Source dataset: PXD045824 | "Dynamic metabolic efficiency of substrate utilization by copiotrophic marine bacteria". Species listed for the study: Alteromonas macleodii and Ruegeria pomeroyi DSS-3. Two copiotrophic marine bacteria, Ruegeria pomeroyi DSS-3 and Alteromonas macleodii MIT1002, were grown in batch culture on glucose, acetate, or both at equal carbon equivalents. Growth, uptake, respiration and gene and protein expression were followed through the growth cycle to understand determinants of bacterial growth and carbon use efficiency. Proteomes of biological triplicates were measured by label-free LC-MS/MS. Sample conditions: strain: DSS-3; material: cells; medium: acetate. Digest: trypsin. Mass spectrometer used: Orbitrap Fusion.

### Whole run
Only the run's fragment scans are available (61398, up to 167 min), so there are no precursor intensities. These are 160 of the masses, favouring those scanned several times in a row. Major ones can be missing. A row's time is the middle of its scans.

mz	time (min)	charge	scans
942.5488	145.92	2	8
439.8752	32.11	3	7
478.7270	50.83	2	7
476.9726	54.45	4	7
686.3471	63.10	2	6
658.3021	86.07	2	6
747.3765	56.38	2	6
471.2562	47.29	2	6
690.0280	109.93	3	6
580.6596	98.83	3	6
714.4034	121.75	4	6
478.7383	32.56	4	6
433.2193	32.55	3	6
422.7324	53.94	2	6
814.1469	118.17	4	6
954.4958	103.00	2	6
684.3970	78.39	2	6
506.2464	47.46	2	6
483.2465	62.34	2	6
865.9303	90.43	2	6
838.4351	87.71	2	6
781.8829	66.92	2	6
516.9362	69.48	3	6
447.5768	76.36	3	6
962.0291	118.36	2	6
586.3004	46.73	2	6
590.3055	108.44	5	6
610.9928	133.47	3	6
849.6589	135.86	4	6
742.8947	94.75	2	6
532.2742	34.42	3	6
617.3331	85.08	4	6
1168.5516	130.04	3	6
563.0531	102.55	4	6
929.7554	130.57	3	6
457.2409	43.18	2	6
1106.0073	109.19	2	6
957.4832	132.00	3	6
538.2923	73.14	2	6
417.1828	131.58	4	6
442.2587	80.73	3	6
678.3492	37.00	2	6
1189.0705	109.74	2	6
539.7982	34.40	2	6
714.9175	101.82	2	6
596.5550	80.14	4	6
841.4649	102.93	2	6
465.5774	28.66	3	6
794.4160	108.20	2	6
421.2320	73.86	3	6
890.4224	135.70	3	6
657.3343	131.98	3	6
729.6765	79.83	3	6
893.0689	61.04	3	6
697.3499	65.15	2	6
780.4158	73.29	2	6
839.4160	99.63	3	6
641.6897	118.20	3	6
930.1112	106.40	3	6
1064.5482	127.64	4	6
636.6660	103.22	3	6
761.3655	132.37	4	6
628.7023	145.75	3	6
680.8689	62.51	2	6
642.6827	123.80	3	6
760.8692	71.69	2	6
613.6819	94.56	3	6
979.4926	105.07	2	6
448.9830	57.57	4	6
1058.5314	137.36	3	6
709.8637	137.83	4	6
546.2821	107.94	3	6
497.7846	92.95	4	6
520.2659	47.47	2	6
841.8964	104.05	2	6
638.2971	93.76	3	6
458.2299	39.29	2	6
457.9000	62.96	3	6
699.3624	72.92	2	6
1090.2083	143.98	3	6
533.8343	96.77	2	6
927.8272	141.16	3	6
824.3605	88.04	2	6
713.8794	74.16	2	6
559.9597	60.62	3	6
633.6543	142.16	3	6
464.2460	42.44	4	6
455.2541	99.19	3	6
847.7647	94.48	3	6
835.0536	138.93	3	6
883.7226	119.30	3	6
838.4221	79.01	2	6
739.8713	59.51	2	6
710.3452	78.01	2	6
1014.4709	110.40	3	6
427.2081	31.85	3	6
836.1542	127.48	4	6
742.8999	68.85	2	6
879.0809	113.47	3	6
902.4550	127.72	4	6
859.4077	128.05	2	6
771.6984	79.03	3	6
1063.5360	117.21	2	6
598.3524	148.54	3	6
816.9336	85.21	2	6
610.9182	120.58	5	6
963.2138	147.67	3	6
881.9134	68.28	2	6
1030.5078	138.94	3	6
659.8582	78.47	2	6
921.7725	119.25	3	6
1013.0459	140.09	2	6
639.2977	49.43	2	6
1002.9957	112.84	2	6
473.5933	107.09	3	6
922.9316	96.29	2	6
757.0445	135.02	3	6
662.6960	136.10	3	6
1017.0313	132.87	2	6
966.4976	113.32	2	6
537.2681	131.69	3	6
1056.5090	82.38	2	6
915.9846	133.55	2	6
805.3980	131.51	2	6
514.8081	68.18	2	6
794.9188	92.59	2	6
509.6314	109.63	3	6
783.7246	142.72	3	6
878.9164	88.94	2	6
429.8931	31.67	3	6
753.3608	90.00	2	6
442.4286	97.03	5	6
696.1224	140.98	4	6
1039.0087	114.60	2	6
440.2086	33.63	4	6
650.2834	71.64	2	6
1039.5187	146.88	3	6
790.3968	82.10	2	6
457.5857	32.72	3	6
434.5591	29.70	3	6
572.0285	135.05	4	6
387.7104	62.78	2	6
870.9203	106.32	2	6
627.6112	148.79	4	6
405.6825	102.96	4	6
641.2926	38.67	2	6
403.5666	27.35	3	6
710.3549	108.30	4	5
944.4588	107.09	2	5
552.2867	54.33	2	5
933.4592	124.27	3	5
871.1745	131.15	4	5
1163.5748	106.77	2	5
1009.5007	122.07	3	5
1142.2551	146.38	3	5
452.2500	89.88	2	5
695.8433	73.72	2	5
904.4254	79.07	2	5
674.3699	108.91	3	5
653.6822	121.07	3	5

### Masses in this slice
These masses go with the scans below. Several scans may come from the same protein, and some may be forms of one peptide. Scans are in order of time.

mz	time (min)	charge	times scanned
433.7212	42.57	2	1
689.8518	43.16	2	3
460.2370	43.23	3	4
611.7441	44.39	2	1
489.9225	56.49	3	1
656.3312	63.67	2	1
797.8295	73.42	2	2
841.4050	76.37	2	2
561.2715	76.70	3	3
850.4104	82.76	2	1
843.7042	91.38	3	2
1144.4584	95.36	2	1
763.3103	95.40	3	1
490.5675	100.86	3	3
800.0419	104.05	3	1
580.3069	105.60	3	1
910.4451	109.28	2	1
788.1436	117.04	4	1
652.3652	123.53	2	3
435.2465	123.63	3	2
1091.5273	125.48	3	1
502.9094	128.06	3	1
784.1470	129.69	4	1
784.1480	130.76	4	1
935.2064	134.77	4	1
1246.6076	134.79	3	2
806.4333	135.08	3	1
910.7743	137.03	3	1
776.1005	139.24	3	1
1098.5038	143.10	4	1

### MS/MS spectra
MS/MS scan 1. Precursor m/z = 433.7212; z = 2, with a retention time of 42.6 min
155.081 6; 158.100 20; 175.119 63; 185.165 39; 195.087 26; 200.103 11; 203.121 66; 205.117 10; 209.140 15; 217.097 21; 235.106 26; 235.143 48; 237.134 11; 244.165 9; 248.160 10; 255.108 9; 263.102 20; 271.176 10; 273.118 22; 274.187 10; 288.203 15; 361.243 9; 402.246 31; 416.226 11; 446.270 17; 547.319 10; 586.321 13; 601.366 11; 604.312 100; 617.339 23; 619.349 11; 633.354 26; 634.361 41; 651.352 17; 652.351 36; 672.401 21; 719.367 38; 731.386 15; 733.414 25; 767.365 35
Fragment assignments: y1 = 175.119 | y2 = 274.187 | y4 = 446.270 | y5 = 547.319 | y7 = 719.367 | b2 = 263.102 | a2 = 235.106
Proposed peptide: FDGTTAVR
Probability: 99%
Protein: DNA helicase RecQ (recQ, Q5LWQ8)

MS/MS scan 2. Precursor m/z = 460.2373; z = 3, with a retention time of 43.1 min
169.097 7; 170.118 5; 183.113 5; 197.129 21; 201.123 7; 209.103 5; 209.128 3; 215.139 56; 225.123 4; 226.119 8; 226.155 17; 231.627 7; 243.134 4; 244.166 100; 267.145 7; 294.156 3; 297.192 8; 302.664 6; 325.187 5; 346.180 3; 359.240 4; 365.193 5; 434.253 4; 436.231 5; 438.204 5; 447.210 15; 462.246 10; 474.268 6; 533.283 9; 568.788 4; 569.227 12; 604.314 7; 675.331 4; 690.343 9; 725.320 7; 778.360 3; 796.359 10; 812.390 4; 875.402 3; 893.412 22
Fragment assignments: y2 = 244.166 | y7 = 675.331 | y8 = 812.390 | y12 2+ = 568.788 | b2 = 243.134 | y2-H2O = 226.155 | b2-H2O = 225.123 | a2 = 215.139 | internal PA = 169.097 | internal HA = 209.103 | internal PAG = 226.119 | internal GVH = 294.156 | internal PAGV = 325.187 | internal AGVH = 365.193 | internal PAGVH = 462.246 | internal PAGVHA = 533.283
Proposed peptide: EIPAGVHAASSDPK
Probability: 90%
Protein: Saccharopine dehydrogenase, putative (SPO3309, Q5LNA3)

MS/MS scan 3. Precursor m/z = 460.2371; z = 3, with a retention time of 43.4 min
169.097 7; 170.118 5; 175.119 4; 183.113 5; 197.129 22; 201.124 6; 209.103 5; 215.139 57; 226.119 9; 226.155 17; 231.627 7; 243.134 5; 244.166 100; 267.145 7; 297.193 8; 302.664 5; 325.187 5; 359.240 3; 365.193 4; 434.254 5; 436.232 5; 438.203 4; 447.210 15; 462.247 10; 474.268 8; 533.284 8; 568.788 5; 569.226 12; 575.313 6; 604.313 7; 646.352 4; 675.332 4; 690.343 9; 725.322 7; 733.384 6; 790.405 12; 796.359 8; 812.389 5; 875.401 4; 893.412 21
Same precursor as scan 2 and at about the same time. Recurring here: scan 2's b2, y2, y7, y8 and y12 2+.
Fragment assignments: y2 = 244.166 | y7 = 675.332 | y8 = 812.389 | y12 2+ = 568.788 | b2 = 243.134 | y2-H2O = 226.155 | a2 = 215.139 | internal PAG = 226.119 | internal PAGV = 325.187 | internal AGVH = 365.193 | internal PAGVH = 462.247 | internal PAGVHA = 533.284
Proposed peptide: EIPAGVHAASSDPK
Probability: 90%
Protein: Saccharopine dehydrogenase, putative (SPO3309, Q5LNA3)

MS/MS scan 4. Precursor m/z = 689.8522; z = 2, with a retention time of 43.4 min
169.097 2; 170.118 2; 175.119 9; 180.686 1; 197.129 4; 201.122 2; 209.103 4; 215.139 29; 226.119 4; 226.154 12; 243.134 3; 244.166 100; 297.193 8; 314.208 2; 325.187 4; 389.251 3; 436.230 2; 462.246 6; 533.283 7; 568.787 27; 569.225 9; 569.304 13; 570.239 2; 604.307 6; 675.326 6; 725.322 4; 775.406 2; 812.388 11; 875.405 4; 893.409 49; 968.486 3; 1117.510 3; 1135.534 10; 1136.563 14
Same neutral mass as scan 2, in a different charge state and at about the same time. Recurring here: that scan's b2, y2, y7, y8 and y12 2+.
Fragment assignments: y2 = 244.166 | y7 = 675.326 | y8 = 812.388 | y10 = 968.486 | y12 = 1136.563 | y12 2+ = 568.787 | b2 = 243.134 | b8 = 775.406 | b12 = 1135.534 | y2-H2O = 226.154 | b12-H2O = 1117.510 | a2 = 215.139 | internal PA = 169.097 | internal HA = 209.103 | internal PAG = 226.119 | internal PAGV = 325.187 | internal PAGVH = 462.246 | internal PAGVHA = 533.283
Proposed peptide: EIPAGVHAASSDPK
Probability: 90%
Protein: Saccharopine dehydrogenase, putative (SPO3309, Q5LNA3)

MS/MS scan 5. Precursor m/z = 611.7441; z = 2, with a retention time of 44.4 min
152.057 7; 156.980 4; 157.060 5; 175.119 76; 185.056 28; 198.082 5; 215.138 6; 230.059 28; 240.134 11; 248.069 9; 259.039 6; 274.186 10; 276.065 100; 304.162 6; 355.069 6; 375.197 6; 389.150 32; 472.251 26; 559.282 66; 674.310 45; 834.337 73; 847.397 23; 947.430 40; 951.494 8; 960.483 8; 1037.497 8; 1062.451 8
Fragment assignments: y1 = 175.119 | y2 = 304.162 | y3 = 375.197 | y4 = 472.251 | y5 = 559.282 | y6 = 674.310 | y7 = 834.337 | y8 = 947.430 | y9 = 1062.451 | b2 = 276.065 | b3 = 389.150 | a2 = 248.069
Proposed peptide: C[Carbamidomethyl]DLC[Carbamidomethyl]DSPAER
Probability: 99%
Protein: DNA helicase RecQ (recQ, Q5LWQ8)

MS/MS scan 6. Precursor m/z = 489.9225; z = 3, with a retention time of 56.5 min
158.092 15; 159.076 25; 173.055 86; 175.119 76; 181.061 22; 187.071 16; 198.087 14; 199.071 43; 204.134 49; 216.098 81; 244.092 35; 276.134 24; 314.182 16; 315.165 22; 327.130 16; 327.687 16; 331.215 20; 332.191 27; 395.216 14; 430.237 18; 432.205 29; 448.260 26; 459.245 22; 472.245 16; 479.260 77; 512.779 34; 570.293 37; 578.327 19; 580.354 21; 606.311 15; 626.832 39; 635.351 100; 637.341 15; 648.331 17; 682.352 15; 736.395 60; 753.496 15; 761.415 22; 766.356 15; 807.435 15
Fragment assignments: y1 = 175.119 | y5 2+ = 327.687 | y8 2+ = 448.260 | y9 2+ = 512.779 | y10 2+ = 570.293 | y11 2+ = 626.832 | b2 = 216.098 | y1-NH3 = 158.092 | y5-NH3 = 637.341 | y12-NH3 2+ = 682.352 | b2-H2O = 198.087 | b2-NH3 = 199.071
Proposed peptide: SQIDEGLAPPERR
Probability: 99%
Protein: DNA helicase RecQ (recQ, Q5LWQ8)

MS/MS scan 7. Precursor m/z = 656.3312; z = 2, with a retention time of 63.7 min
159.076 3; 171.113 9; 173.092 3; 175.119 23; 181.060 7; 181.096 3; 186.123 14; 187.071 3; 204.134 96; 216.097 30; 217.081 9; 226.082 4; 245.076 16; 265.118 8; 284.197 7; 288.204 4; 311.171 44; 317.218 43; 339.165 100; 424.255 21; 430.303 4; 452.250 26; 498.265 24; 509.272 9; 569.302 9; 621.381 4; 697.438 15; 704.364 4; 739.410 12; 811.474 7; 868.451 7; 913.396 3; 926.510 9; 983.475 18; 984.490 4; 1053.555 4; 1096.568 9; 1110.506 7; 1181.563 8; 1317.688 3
Fragment assignments: y1 = 175.119 | y4 = 498.265 | y5 = 569.302 | y7 = 739.410 | y8 = 868.451 | y9 = 983.475 | y10 = 1096.568 | b2 = 216.097 | b3-H2O = 311.171
Proposed peptide: SQIDEGLAPPER
Probability: 99%
Protein: DNA helicase RecQ (recQ, Q5LWQ8)

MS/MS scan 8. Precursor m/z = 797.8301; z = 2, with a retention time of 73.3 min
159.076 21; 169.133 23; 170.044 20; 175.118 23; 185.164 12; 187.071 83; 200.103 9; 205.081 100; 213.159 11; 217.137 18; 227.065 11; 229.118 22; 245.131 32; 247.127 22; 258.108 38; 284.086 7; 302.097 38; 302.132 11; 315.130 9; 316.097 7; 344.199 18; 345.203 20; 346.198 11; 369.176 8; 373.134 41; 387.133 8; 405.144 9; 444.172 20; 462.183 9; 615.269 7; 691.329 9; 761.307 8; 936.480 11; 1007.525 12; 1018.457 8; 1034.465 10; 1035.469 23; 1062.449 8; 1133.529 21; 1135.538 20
Fragment assignments: y2 = 205.081 | y5 = 462.183 | b2 = 229.118 | b7 = 761.307 | b10 = 1062.449 | y2-H2O = 187.071 | y4-H2O = 373.134 | y5-H2O = 444.172 | internal AAG = 200.103 | internal DAA = 258.108 | internal GED-H2O = 284.086 | internal GED = 302.097 | internal DSV = 302.132 | internal AQD = 315.130 | internal DMSA = 405.144
Proposed peptide: IDMSAQDSVDAAGEDA
Probability: 90%
Protein: PH adaption potassium efflux system protein (SPO2894, Q5LPF4)

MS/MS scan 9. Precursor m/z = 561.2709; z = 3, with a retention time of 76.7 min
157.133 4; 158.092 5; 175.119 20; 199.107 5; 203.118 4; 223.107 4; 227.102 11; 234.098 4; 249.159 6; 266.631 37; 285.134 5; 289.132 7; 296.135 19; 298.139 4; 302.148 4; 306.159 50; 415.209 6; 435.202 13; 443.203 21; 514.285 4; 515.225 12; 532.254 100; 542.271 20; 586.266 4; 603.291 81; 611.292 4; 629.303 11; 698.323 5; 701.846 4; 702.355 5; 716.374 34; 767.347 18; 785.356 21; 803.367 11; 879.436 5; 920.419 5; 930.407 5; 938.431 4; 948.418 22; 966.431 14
Fragment assignments: y1 = 175.119 | y2 = 306.159 | y3 = 435.202 | y4 = 532.254 | y4 2+ = 266.631 | y5 = 603.291 | y5 2+ = 302.148 | y6 = 716.374 | y7 = 879.436 | b3 = 296.135 | b4 = 443.203 | b5 = 542.271 | b6 = 629.303 | b8 = 803.367 | b9 = 966.431 | y1-NH3 = 158.092 | y2-NH3 = 289.132 | y4-NH3 = 515.225 | y5-NH3 = 586.266 | b6-H2O = 611.292 | b7-H2O = 698.323 | b8-H2O = 785.356 | b9-H2O = 948.418 | a4 = 415.209 | a9 = 938.431 | internal PE-CO = 199.107 | internal PE = 227.102 | internal HF = 285.134 | internal APE = 298.139
Proposed peptide: GTHFVSSSYIAPEMR
Probability: 99%
Protein: Saccharopine dehydrogenase, putative (SPO3309, Q5LNA3)

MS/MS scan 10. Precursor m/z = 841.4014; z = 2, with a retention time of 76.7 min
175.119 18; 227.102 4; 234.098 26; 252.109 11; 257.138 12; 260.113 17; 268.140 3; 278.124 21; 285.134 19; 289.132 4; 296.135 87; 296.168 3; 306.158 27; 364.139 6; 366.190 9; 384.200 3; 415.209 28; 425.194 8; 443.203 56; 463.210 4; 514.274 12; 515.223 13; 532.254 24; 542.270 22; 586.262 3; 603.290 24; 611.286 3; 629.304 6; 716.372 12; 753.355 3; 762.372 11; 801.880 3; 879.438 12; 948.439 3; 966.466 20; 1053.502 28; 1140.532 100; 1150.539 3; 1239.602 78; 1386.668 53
The same neutral mass as scan 9, in a different charge state and at about the same time. The peaks in common include that scan's b5, b6, y1, y2, y4, y5, y6 and y7.
Fragment assignments: y1 = 175.119 | y2 = 306.158 | y4 = 532.254 | y5 = 603.290 | y6 = 716.372 | y7 = 879.438 | y8 = 966.466 | y9 = 1053.502 | y10 = 1140.532 | y11 = 1239.602 | y12 = 1386.668 | y13 2+ = 762.372 | b3 = 296.135 | b4 = 443.203 | b5 = 542.270 | b6 = 629.304 | y2-NH3 = 289.132 | y4-NH3 = 515.223 | y5-NH3 = 586.262 | y13-H2O 2+ = 753.355 | b3-H2O = 278.124 | b4-H2O = 425.194 | a3 = 268.140 | a4 = 415.209 | a5 = 514.274 | internal PE = 227.102 | internal HF-CO = 257.138 | internal HF = 285.134 | internal HFV = 384.200
Proposed peptide: GTHFVSSSYIAPEMR
Probability: 99%
Protein: Saccharopine dehydrogenase, putative (SPO3309, Q5LNA3)

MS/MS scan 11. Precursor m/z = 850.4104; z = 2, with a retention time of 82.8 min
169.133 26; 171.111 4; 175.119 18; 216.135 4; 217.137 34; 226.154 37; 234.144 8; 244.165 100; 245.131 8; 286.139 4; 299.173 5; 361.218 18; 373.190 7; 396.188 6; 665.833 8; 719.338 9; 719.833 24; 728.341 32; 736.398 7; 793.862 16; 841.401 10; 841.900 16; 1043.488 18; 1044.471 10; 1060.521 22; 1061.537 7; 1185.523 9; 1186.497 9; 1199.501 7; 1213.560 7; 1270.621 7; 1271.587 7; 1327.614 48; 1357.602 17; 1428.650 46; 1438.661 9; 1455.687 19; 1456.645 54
Fragment assignments: -
Proposed peptide: unassigned

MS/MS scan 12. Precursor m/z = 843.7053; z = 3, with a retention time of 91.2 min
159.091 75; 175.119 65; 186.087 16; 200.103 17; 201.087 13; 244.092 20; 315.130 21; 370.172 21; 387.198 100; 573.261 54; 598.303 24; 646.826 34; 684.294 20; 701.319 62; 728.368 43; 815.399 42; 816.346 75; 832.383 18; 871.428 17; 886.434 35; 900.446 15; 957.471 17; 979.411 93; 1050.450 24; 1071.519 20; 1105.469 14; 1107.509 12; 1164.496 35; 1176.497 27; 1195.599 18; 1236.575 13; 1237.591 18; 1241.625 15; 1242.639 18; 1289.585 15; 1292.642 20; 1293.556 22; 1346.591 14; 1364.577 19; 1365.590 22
Fragment assignments: y1 = 175.119 | y3 = 387.198 | y5 = 573.261 | y6 = 701.319 | y7 = 816.346 | y8 = 979.411 | y9 = 1050.450 | y10 = 1164.496 | y12 = 1364.577 | b7 = 832.383 | b10 = 1236.575 | y3-NH3 = 370.172 | y6-NH3 = 684.294 | internal NA = 186.087 | internal AE = 201.087 | internal DQ = 244.092 | internal AEN = 315.130 | imm(W) = 159.091 | y12 13C = 1365.590
Proposed peptide: LKEMSDQFWAENAYDQGEPDR
Probability: 99%
Protein: Saccharopine dehydrogenase, putative (SPO3309, Q5LNA3)

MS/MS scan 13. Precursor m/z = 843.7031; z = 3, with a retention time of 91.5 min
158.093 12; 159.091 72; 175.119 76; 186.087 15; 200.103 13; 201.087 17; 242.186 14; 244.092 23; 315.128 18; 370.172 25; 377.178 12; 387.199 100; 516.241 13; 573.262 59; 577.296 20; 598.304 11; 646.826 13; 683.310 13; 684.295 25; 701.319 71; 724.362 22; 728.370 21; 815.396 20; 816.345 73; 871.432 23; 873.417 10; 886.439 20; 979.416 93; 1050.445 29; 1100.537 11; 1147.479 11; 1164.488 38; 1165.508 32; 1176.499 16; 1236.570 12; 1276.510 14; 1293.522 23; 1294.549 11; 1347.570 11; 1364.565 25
Same precursor as scan 12 and at about the same time. Shared peaks include scan 12's y3, y5, y6, y7, y8, y9, y10 and y12.
Fragment assignments: y1 = 175.119 | y3 = 387.199 | y4 = 516.241 | y5 = 573.262 | y6 = 701.319 | y7 = 816.345 | y8 = 979.416 | y9 = 1050.445 | y10 = 1164.488 | y11 = 1293.522 | y12 = 1364.565 | b2 = 242.186 | b10 = 1236.570 | b11 2+ = 683.310 | y1-NH3 = 158.093 | y3-NH3 = 370.172 | y6-NH3 = 684.295 | y11-NH3 = 1276.510 | internal NA = 186.087 | internal AE = 201.087 | internal DQ = 244.092 | internal AEN = 315.128 | imm(W) = 159.091
Proposed peptide: LKEMSDQFWAENAYDQGEPDR
Probability: 99%
Protein: Saccharopine dehydrogenase, putative (SPO3309, Q5LNA3)

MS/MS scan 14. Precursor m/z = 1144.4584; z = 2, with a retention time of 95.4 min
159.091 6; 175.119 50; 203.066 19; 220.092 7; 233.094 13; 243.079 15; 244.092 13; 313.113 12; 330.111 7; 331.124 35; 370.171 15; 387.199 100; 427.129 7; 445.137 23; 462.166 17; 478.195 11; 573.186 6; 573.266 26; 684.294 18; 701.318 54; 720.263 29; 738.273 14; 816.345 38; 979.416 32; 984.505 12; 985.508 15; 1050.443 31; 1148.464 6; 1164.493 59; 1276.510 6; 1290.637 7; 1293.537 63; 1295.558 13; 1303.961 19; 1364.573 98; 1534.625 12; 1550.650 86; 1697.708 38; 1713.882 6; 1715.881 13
Against scan 13, the neutral mass is about 241.19 Da lighter. Shared peaks include that scan's y5, y6, y7, y8, y9, y10, y11 and y12.
Fragment assignments: y1 = 175.119 | y3 = 387.199 | y5 = 573.266 | y6 = 701.318 | y7 = 816.345 | y8 = 979.416 | y9 = 1050.443 | y10 = 1164.493 | y11 = 1293.537 | y12 = 1364.573 | y13 = 1550.650 | y14 = 1697.708 | b6 = 738.273 | y3-NH3 = 370.171 | y6-NH3 = 684.294 | y11-NH3 = 1276.510 | b2-H2O = 243.079 | b3-H2O = 330.111 | b4-H2O = 445.137 | b6-H2O = 720.263 | a2 = 233.094 | internal SD = 203.066 | internal DQ = 244.092 | internal SDQ-H2O = 313.113 | internal SDQ = 331.124 | internal MSDQ = 462.166 | internal SDQF = 478.195 | imm(W) = 159.091
Proposed peptide: EMSDQFWAENAYDQGEPDR
Probability: 99%
Protein: Saccharopine dehydrogenase, putative (SPO3309, Q5LNA3)

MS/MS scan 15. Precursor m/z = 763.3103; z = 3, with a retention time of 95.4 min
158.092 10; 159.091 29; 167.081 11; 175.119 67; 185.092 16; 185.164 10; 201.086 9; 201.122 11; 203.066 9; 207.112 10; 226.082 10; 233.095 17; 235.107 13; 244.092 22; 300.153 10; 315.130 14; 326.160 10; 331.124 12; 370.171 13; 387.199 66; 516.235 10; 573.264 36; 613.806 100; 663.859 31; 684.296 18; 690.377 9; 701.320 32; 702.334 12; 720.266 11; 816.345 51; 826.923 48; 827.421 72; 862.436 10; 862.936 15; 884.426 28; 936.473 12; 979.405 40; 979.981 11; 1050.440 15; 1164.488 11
The same neutral mass as scan 14, at another charge and at about the same time. The peaks in common include scan 14's y1, y3, y5, y6, y7, y8, y9 and y10.
Fragment assignments: y1 = 175.119 | y3 = 387.199 | y4 = 516.235 | y5 = 573.264 | y6 = 701.320 | y7 = 816.345 | y8 = 979.405 | y9 = 1050.440 | y10 = 1164.488 | y1-NH3 = 158.092 | y3-NH3 = 370.171 | y6-NH3 = 684.296 | b6-H2O = 720.266 | a2 = 233.095 | internal AE = 201.086 | internal SD = 203.066 | internal AY-CO = 207.112 | internal AY = 235.107 | internal DQ = 244.092 | internal AEN = 315.130 | internal SDQ = 331.124 | imm(W) = 159.091
Proposed peptide: EMSDQFWAENAYDQGEPDR
Probability: 99%
Protein: Saccharopine dehydrogenase, putative (SPO3309, Q5LNA3)

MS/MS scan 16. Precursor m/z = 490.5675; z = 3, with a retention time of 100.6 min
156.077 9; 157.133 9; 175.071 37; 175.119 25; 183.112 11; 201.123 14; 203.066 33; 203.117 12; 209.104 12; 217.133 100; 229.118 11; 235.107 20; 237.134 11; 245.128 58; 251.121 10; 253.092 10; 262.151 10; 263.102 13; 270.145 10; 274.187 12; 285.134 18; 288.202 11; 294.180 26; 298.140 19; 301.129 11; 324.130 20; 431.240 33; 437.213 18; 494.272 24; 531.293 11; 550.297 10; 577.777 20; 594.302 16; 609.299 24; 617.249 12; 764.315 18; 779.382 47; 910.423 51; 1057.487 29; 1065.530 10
Fragment assignments: y2 = 294.180 | y3 = 431.240 | y4 = 594.302 | y6 = 779.382 | y7 = 910.423 | y8 = 1057.487 | y9 2+ = 577.777 | b2 = 203.066 | b3-H2O = 298.140 | a2 = 175.071
Proposed peptide: DSLPFMGQYHFK
Probability: 99%
Protein: Saccharopine dehydrogenase, putative (SPO3309, Q5LNA3)
Further peaks fit a co-eluting peptide: DHAIIAEIDGYVR, charge 3, m/z 491.26; its peaks: y1 = 175.119 | b2 = 253.092 | y2 = 274.187 | b3 = 324.130 | b4 = 437.213 | y4 = 494.272 | b5 = 550.297 | y5 = 609.299

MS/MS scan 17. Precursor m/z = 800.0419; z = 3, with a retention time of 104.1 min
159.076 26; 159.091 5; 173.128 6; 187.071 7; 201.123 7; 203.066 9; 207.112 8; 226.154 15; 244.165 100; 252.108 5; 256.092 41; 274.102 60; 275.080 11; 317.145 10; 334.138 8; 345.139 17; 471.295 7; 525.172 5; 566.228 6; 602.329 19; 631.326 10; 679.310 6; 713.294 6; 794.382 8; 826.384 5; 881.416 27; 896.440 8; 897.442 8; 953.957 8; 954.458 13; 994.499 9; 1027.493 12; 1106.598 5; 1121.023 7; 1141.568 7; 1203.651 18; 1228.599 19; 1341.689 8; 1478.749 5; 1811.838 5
Fragment assignments: y2 = 244.165 | y5 = 471.295 | y6 = 631.326 | y7 = 794.382 | y8 = 881.416 | y9 = 994.499 | y10 = 1141.568 | y11 = 1228.599 | y12 = 1341.689 | y13 = 1478.749 | y16 2+ = 896.440 | y17 2+ = 953.957 | y18 2+ = 1027.493 | b2 = 159.076 | b3 = 274.102 | b4 = 345.139 | y2-H2O = 226.154 | b3-H2O = 256.092 | a4 = 317.145 | internal LS-CO = 173.128 | internal DA = 187.071 | internal LS = 201.123 | internal SD = 203.066 | internal NH = 252.108 | internal C[Carbamidomethyl]GG = 275.080 | internal DAF = 334.138 | y17 2+ 13C = 954.458
Proposed peptide: ASDAFDAQNHLSFISYC[Carbamidomethyl]GGIPK
Probability: 99%
Protein: Saccharopine dehydrogenase, putative (SPO3309, Q5LNA3)

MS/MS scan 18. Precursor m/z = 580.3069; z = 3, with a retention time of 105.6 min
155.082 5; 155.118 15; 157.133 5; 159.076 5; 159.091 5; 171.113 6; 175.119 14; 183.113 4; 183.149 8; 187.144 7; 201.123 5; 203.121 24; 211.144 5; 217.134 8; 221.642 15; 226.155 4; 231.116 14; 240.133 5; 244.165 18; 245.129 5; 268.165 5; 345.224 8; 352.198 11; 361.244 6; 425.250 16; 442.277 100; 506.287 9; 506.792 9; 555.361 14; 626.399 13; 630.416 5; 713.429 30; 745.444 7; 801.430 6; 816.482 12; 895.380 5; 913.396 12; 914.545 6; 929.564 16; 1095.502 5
Fragment assignments: y1 = 175.119 | y3 = 345.224 | y4 = 442.277 | y4 2+ = 221.642 | y5 = 555.361 | y6 = 626.399 | y7 = 713.429 | b3 = 352.198 | b8 = 913.396 | y4-NH3 = 425.250 | b8-H2O = 895.380 | b10-H2O = 1095.502 | a2 = 187.144 | internal PG = 155.082 | internal GT = 159.076 | internal GL = 171.113 | internal LS-H2O = 183.113 | internal IP-CO = 183.149 | internal LS = 201.123 | internal IP = 211.144 | internal IPG = 268.165 | imm(W) = 159.091
Proposed peptide: TIHWC[Carbamidomethyl]GTGLSAIPGLR
Probability: 99%
Protein: Saccharopine dehydrogenase, putative (SPO3309, Q5LNA3)

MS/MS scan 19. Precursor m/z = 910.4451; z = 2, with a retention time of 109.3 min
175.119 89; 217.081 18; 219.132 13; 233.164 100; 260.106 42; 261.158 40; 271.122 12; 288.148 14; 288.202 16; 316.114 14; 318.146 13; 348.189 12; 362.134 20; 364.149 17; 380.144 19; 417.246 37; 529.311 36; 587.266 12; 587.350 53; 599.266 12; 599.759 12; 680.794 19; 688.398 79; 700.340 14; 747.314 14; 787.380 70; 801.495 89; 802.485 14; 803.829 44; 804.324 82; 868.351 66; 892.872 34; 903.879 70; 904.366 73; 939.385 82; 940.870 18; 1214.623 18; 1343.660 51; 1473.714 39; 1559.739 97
Fragment assignments: -
Proposed peptide: none found

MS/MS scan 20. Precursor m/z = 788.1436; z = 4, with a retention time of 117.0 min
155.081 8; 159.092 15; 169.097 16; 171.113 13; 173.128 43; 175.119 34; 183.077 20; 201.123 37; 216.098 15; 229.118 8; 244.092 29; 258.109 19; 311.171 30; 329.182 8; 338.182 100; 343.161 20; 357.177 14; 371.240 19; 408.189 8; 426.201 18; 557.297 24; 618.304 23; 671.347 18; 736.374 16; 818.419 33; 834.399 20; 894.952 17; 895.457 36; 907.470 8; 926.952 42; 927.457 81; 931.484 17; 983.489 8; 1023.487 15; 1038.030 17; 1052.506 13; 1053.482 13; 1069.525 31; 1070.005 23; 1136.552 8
Fragment assignments: y1 = 175.119 | y2 = 338.182 | y16 2+ = 926.952 | y16 3+ = 618.304 | y19 2+ = 1069.525 | b3 = 258.109 | b4 = 357.177 | b6 = 557.297 | y16-CH4SO 2+ = 894.952 | b2-H2O = 183.077 | b5-H2O = 426.201 | a4 = 329.182 | internal VNE = 343.161 | y16-CH4SO 2+ 13C = 895.457 | y16 2+ 13C = 927.457
Proposed peptide: EAGVSLVNEIGLDPGIDHLM[Oxidation]AHELVADYR
Probability: 90%
Protein: Saccharopine dehydrogenase, putative (SPO3309, Q5LNA3)

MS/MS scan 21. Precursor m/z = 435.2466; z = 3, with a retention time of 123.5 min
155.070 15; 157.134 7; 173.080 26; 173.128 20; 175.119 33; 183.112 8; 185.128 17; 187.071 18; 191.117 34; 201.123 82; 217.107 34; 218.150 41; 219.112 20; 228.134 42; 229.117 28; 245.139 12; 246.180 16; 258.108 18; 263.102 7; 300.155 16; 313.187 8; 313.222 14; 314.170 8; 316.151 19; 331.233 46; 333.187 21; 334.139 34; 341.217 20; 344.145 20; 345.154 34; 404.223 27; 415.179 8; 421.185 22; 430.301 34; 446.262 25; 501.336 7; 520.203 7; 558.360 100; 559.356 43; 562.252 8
Fragment assignments: y2 = 218.150 | y3 = 331.233 | y4 = 430.301 | y5 = 501.336 | y6 = 558.360 | b2 = 219.112 | b3 = 334.139 | b5 = 562.252 | y2-NH3 = 201.123 | y3-H2O = 313.222 | a2 = 191.117 | internal AL-CO = 157.134 | internal AL = 185.128 | internal DA = 187.071 | internal GAV = 228.134 | internal DI = 229.117 | internal FD = 263.102 | internal IDA = 300.155 | internal ALGA = 313.187 | internal LGAV = 341.217 | internal DID = 344.145 | internal DIDA = 415.179
Proposed peptide: AFDIDALGAVLAK
Probability: 99%
Protein: Saccharopine dehydrogenase, putative (SPO3309, Q5LNA3)

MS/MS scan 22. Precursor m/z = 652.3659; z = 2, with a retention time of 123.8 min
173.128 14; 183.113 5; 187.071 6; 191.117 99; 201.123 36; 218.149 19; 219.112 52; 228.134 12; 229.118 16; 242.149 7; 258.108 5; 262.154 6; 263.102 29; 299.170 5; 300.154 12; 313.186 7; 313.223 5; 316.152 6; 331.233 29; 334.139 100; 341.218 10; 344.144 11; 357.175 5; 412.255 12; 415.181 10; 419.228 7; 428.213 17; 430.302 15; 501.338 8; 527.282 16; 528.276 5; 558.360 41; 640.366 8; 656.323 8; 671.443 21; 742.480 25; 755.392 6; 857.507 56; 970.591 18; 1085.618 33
The same neutral mass as scan 21, at another charge and at about the same time. Recurring here: scan 21's b2, b3, y2, y3, y4, y5 and y6.
Fragment assignments: y2 = 218.149 | y3 = 331.233 | y4 = 430.302 | y5 = 501.338 | y6 = 558.360 | y7 = 671.443 | y8 = 742.480 | y9 = 857.507 | y10 = 970.591 | y11 = 1085.618 | b2 = 219.112 | b3 = 334.139 | y2-NH3 = 201.123 | y3-H2O = 313.223 | a2 = 191.117 | internal DA = 187.071 | internal GAV = 228.134 | internal DI = 229.118 | internal ALG = 242.149 | internal FD = 263.102 | internal IDA = 300.154 | internal ALGA = 313.186 | internal LGAV = 341.218 | internal DID = 344.144 | internal DALG = 357.175 | internal DIDA = 415.181
Proposed peptide: AFDIDALGAVLAK
Probability: 99%
Protein: Saccharopine dehydrogenase, putative (SPO3309, Q5LNA3)

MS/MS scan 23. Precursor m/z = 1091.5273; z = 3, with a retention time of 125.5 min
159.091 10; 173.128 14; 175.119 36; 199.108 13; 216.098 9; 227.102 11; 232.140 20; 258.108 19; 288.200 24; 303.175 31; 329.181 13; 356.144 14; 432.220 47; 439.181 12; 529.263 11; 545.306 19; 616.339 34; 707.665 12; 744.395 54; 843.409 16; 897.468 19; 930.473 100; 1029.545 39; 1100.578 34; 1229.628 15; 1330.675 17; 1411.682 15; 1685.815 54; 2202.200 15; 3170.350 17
Fragment assignments: y1 = 175.119 | y2 = 232.140 | y3 = 303.175 | y4 = 432.220 | y5 = 545.306 | y6 = 616.339 | y7 = 744.395 | y8 = 930.473 | y9 = 1029.545 | y10 = 1100.578 | y11 = 1229.628 | y12 = 1330.675 | y15 = 1685.815 | y15 2+ = 843.409 | b3 = 329.181 | b5 = 529.263 | a2 = 173.128 | internal TP = 199.108 | internal NT = 216.098 | internal PE = 227.102 | internal QE = 258.108 | internal PEE = 356.144 | imm(W) = 159.091
Proposed peptide: SLQEAGVEAGALTSGNTPEETEAVWQALEAGR picked at isotope +1
Probability: 85%
Protein: DNA helicase RecQ (recQ, Q5LWQ8)

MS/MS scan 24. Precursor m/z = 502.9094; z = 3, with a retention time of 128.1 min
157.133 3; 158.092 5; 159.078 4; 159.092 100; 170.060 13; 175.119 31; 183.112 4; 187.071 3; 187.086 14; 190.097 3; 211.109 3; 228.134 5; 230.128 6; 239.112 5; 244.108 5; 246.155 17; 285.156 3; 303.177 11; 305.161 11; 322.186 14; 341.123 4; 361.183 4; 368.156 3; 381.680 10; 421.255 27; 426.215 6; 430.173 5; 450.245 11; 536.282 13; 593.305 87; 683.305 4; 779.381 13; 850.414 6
Fragment assignments: y1 = 175.119 | y2 = 322.186 | y3 = 421.255 | y4 = 536.282 | y5 = 593.305 | y6 = 779.381 | y7 = 850.414 | b2 = 228.134 | b3 = 285.156 | y1-NH3 = 158.092 | y2-NH3 = 305.161 | y6-NH3 2+ = 381.680 | b2-NH3 = 211.109 | internal AD-CO = 159.078 | internal AD = 187.071 | internal GW = 244.108 | internal GWAD = 430.173 | imm(W) = 159.092
Proposed peptide: LNGWADAWGDVFR
Probability: 99%
Protein: Saccharopine dehydrogenase, putative (SPO3309, Q5LNA3)

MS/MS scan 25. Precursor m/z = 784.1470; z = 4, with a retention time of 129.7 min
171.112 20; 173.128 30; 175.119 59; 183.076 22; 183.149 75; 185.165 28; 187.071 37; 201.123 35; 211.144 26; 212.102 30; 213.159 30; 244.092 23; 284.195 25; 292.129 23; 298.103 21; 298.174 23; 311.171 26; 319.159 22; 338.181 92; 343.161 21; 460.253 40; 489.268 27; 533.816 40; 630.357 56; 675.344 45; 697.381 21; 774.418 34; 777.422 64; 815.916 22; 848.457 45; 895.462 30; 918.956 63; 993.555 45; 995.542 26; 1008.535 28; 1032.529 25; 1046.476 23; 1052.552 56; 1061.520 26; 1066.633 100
Relative to scan 20, the neutral mass is about 15.99 Da lighter. Recurring here: that scan's y1 and y2. Moved by the same mass, divided by the ion's charge: that scan's y16 2+ to 918.956, y19 2+ to 1061.520.
Fragment assignments: y1 = 175.119 | y2 = 338.181 | y16 2+ = 918.956 | y19 2+ = 1061.520 | b2-H2O = 183.076
Proposed peptide: EAGVSLVNEIGLDPGIDHLMAHELVADYR
Probability: 60%
Protein: Saccharopine dehydrogenase, putative (SPO3309, Q5LNA3), if the peptide is right
Further peaks fit a co-eluting peptide: GVPISPFDGHGQPYHIAGSDASGIVWAVGDK, charge 4, m/z 784.39; its peaks: y3 = 319.159 | y5 = 489.268 | y6 = 675.344 | y7 = 774.418

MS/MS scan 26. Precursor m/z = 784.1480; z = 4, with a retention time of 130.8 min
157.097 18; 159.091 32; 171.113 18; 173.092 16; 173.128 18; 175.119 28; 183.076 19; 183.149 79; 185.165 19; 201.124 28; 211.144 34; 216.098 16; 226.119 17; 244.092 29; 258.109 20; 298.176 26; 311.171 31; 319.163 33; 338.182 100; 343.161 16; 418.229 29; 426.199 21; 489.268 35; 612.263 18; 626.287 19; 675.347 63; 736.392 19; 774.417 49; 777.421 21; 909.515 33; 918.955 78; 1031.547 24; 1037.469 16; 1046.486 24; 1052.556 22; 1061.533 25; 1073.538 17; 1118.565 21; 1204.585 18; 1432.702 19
Against scan 20, this peptide measures about 15.98 Da lighter. Shared peaks include that scan's b3, y1 and y2. Shifted by that mass, divided by the ion's charge: that scan's y16 2+ to 918.955, y19 2+ to 1061.533.
Fragment assignments: y1 = 175.119 | y2 = 338.182 | y6 = 736.392 | y9 = 1073.538 | y10 = 1204.585 | y16 2+ = 918.955 | y19 2+ = 1061.533 | b3 = 258.109 | b2-H2O = 183.076 | b5-H2O = 426.199 | a2 = 173.092 | internal VNE = 343.161
Proposed peptide: EAGVSLVNEIGLDPGIDHLMAHELVADYR
Probability: 90%
Protein: Saccharopine dehydrogenase, putative (SPO3309, Q5LNA3)
Further peaks fit a co-eluting peptide: GVPISPFDGHGQPYHIAGSDASGIVWAVGDK, charge 4, m/z 784.39; its peaks: b2 = 157.097 | y3 = 319.163 | y4 = 418.229 | y5 = 489.268 | y6 = 675.347 | y7 = 774.417 | y10 = 1031.547 | y15 = 1432.702

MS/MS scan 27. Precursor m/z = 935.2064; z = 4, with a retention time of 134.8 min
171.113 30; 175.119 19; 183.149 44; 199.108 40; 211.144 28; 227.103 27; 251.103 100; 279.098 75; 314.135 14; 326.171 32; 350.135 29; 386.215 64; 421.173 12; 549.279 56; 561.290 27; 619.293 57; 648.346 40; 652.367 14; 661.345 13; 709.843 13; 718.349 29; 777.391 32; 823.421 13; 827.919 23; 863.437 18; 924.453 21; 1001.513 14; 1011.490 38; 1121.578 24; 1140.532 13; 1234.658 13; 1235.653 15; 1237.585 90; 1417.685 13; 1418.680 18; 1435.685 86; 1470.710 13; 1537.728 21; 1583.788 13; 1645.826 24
Fragment assignments: y1 = 175.119 | y3 = 386.215 | y4 = 549.279 | y5 = 648.346 | y6 = 777.391 | y7 = 924.453 | y8 = 1011.490 | y9 = 1140.532 | y10 = 1237.585 | y10 2+ = 619.293 | y12 = 1435.685 | y12 2+ = 718.349 | y14 = 1645.826 | y14 2+ = 823.421 | b2 = 279.098 | b3 = 350.135 | b9 = 1001.513 | b13 = 1470.710 | b14 = 1583.788 | y12-H2O = 1417.685 | a2 = 251.103 | internal VA = 171.113 | internal PL-CO = 183.149 | internal PT = 199.108 | internal PL = 211.144 | internal PE = 227.103 | internal PES = 314.135 | internal PLD = 326.171 | y12-H2O 13C = 1418.680
Proposed peptide: DYAPLDVARPWDAISSYTAPLPTPESFEVYPNR
Probability: 99%
Protein: Saccharopine dehydrogenase, putative (SPO3309, Q5LNA3)

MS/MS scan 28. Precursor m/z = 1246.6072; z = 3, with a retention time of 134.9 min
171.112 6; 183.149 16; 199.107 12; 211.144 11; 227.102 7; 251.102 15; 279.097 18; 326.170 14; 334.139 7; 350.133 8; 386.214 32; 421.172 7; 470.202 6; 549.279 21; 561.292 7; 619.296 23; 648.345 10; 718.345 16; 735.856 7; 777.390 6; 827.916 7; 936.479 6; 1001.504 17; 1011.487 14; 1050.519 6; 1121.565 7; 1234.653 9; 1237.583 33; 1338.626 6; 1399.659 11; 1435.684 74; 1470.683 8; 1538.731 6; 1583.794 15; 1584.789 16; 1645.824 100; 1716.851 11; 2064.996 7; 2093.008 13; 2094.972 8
The same neutral mass as scan 27, at another charge and at about the same time. The peaks in common include scan 27's y5, y6, y8, y10, y10 2+, y12, y12 2+ and y14.
Fragment assignments: y3 = 386.214 | y4 = 549.279 | y5 = 648.345 | y6 = 777.390 | y8 = 1011.487 | y10 = 1237.583 | y10 2+ = 619.296 | y11 = 1338.626 | y12 = 1435.684 | y12 2+ = 718.345 | y14 = 1645.824 | y15 = 1716.851 | b2 = 279.097 | b3 = 350.133 | b9 = 1001.504 | b12 = 1399.659 | b13 = 1470.683 | b13 2+ = 735.856 | b14 = 1583.794 | b19 = 2093.008 | a2 = 251.102 | a19 = 2064.996 | internal VA = 171.112 | internal PL-CO = 183.149 | internal PT = 199.107 | internal PL = 211.144 | internal PE = 227.102 | internal PLD = 326.170 | internal PWDA = 470.202 | b14 13C = 1584.789
Proposed peptide: DYAPLDVARPWDAISSYTAPLPTPESFEVYPNR
Probability: 99%
Protein: Saccharopine dehydrogenase, putative (SPO3309, Q5LNA3)

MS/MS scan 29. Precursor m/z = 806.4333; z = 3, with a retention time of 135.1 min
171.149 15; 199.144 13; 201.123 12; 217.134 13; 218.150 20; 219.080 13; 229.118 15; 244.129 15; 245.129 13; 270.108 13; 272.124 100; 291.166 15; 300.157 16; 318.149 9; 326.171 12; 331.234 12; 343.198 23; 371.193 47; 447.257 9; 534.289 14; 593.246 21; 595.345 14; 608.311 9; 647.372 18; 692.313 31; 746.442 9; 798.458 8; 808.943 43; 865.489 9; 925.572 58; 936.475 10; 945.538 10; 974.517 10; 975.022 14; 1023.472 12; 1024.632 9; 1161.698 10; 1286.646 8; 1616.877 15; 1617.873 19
Fragment assignments: y2 = 218.150 | y3 = 331.234 | y9 = 925.572 | y10 = 1024.632 | y11 = 1161.698 | y15 = 1616.877 | y15 2+ = 808.943 | y16 2+ = 865.489 | y18 2+ = 974.517 | b3 = 272.124 | b4 = 371.193 | y2-NH3 = 201.123 | a3 = 244.129 | a4 = 343.198 | internal VV-CO = 171.149 | internal VV = 199.144 | internal SM = 219.080 | internal ML = 245.129 | internal PGD = 270.108 | internal VSM = 318.149 | internal PGDWH = 593.246 | internal PLAELA = 595.345 | internal PGDWHV = 692.313 | y18 2+ 13C = 975.022 | y15 13C = 1617.873
Proposed peptide: GDVVVSMLPGDWHVPLAELAIAK
Probability: 90%
Protein: Saccharopine dehydrogenase, putative (SPO3309, Q5LNA3)
Further peaks fit a co-eluting peptide: DLAMAGGAGQGGGAETHEVGGVPFLAQVLSGVSGK, charge 4, m/z 806.91; its peaks: b2 = 229.118 | y3 = 291.166 | b3 = 300.157 | y5 = 447.257 | y6 = 534.289 | y7 = 647.372 | y8 = 746.442 | y10 = 945.538

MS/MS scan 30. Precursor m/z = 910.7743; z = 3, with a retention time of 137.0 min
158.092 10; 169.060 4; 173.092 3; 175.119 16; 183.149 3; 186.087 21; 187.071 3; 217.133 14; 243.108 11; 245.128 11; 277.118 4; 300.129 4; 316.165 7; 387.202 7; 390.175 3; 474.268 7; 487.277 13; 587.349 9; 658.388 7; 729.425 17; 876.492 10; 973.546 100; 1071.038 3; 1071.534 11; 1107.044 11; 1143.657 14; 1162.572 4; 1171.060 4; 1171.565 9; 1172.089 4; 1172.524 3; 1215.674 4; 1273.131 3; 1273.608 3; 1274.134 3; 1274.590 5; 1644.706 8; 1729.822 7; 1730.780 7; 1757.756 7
Fragment assignments: -
Proposed peptide: unassigned

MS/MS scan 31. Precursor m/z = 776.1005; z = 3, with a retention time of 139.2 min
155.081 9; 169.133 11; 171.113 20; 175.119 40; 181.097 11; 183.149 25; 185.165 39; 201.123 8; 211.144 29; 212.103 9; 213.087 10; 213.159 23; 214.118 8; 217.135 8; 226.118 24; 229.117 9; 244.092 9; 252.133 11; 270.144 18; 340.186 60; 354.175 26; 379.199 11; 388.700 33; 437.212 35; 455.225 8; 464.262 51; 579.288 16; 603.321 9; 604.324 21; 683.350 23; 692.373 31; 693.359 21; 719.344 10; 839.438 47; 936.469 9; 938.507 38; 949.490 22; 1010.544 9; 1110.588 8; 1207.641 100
Fragment assignments: y1 = 175.119 | y4 = 464.262 | y5 = 579.288 | y6 = 692.373 | y7 = 839.438 | y8 = 938.507 | y10 = 1110.588 | y11 = 1207.641 | y11 2+ = 604.324 | b2 = 213.159 | a2 = 185.165 | internal PG = 155.081 | internal AV = 171.113 | internal LP-CO = 183.149 | internal ID-CO = 201.123 | internal LP = 211.144 | internal PGA = 226.118 | internal ID = 229.117 | internal PTA-H2O = 252.133 | internal PTA = 270.144 | internal PLE = 340.186 | internal PGAQ = 354.175 | internal PGAQT = 455.225
Proposed peptide: VLPLEPGAQTLPTAVFIDFAAR
Probability: 90%
Protein: Heat shock protein, Hsp70 family (SPO0092, Q5LWN7)

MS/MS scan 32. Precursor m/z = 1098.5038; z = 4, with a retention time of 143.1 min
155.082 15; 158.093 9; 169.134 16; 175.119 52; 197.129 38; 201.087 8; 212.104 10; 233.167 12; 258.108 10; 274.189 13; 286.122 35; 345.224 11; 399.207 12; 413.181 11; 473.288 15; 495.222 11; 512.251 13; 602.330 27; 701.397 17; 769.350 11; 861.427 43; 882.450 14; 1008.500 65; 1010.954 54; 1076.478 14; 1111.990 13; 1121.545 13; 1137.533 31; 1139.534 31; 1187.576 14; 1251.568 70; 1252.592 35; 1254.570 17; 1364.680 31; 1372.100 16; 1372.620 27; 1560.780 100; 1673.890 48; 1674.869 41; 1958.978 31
Fragment assignments: -
Proposed peptide: no reliable match

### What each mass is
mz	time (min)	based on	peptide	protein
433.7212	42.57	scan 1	FDGTTAVR	recQ
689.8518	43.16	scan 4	EIPAGVHAASSDPK	Saccharopine dehydrogenase, putative (Q5LNA3)
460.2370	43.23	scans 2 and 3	EIPAGVHAASSDPK	Saccharopine dehydrogenase, putative (Q5LNA3)
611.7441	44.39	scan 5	C[Carbamidomethyl]DLC[Carbamidomethyl]DSPAER	recQ
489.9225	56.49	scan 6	SQIDEGLAPPERR	recQ
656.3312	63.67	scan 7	SQIDEGLAPPER	recQ
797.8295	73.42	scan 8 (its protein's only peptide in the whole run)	IDMSAQDSVDAAGEDA	PH adaption potassium efflux system protein (Q5LPF4) (rests on one peptide)
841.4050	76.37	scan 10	GTHFVSSSYIAPEMR	Saccharopine dehydrogenase, putative (Q5LNA3)
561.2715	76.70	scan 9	GTHFVSSSYIAPEMR	Saccharopine dehydrogenase, putative (Q5LNA3)
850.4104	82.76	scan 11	not assigned	-
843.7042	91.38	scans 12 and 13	LKEMSDQFWAENAYDQGEPDR	Saccharopine dehydrogenase, putative (Q5LNA3)
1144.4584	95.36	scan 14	EMSDQFWAENAYDQGEPDR	Saccharopine dehydrogenase, putative (Q5LNA3)
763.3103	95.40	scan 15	EMSDQFWAENAYDQGEPDR	Saccharopine dehydrogenase, putative (Q5LNA3)
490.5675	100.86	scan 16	DSLPFMGQYHFK	Saccharopine dehydrogenase, putative (Q5LNA3)
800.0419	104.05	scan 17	ASDAFDAQNHLSFISYC[Carbamidomethyl]GGIPK	Saccharopine dehydrogenase, putative (Q5LNA3)
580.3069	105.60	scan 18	TIHWC[Carbamidomethyl]GTGLSAIPGLR	Saccharopine dehydrogenase, putative (Q5LNA3)
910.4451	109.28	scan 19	not assigned	-
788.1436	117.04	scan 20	EAGVSLVNEIGLDPGIDHLM[Oxidation]AHELVADYR	Saccharopine dehydrogenase, putative (Q5LNA3)
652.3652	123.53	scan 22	AFDIDALGAVLAK	Saccharopine dehydrogenase, putative (Q5LNA3)
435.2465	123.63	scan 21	AFDIDALGAVLAK	Saccharopine dehydrogenase, putative (Q5LNA3)
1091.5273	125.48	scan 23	SLQEAGVEAGALTSGNTPEETEAVWQALEAGR picked at isotope +1	recQ
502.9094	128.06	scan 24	LNGWADAWGDVFR	Saccharopine dehydrogenase, putative (Q5LNA3)
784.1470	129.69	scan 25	EAGVSLVNEIGLDPGIDHLMAHELVADYR (uncertain)	Saccharopine dehydrogenase, putative (Q5LNA3), if the peptide is right
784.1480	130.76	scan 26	EAGVSLVNEIGLDPGIDHLMAHELVADYR	Saccharopine dehydrogenase, putative (Q5LNA3)
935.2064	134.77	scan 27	DYAPLDVARPWDAISSYTAPLPTPESFEVYPNR	Saccharopine dehydrogenase, putative (Q5LNA3)
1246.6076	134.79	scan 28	DYAPLDVARPWDAISSYTAPLPTPESFEVYPNR	Saccharopine dehydrogenase, putative (Q5LNA3)
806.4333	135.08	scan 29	GDVVVSMLPGDWHVPLAELAIAK	Saccharopine dehydrogenase, putative (Q5LNA3)
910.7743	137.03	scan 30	not assigned	-
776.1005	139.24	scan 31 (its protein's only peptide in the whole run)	VLPLEPGAQTLPTAVFIDFAAR	Heat shock protein, Hsp70 family (Q5LWN7) (rests on one peptide)
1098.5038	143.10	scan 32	not assigned	-

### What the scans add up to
- Scans 1, 5, 6, 7 and 23: 5 peptides of DNA helicase RecQ (recQ, Q5LWQ8). These scans cover residues 75-106, 341-353 and 391-408 of its 679 residues.
- Scans 2, 3, 4, 9, 10, 12, 13, 14, 15, 16, 17, 18, 20, 21, 22, 24, 26, 27, 28 and 29: 12 peptides of Saccharopine dehydrogenase, putative (SPO3309, Q5LNA3). These scans cover residues 2-17, 49-99, 107-157, 186-230, 245-257, 271-291 and 344-357 of its 380 residues. Scan 25 may belong here too.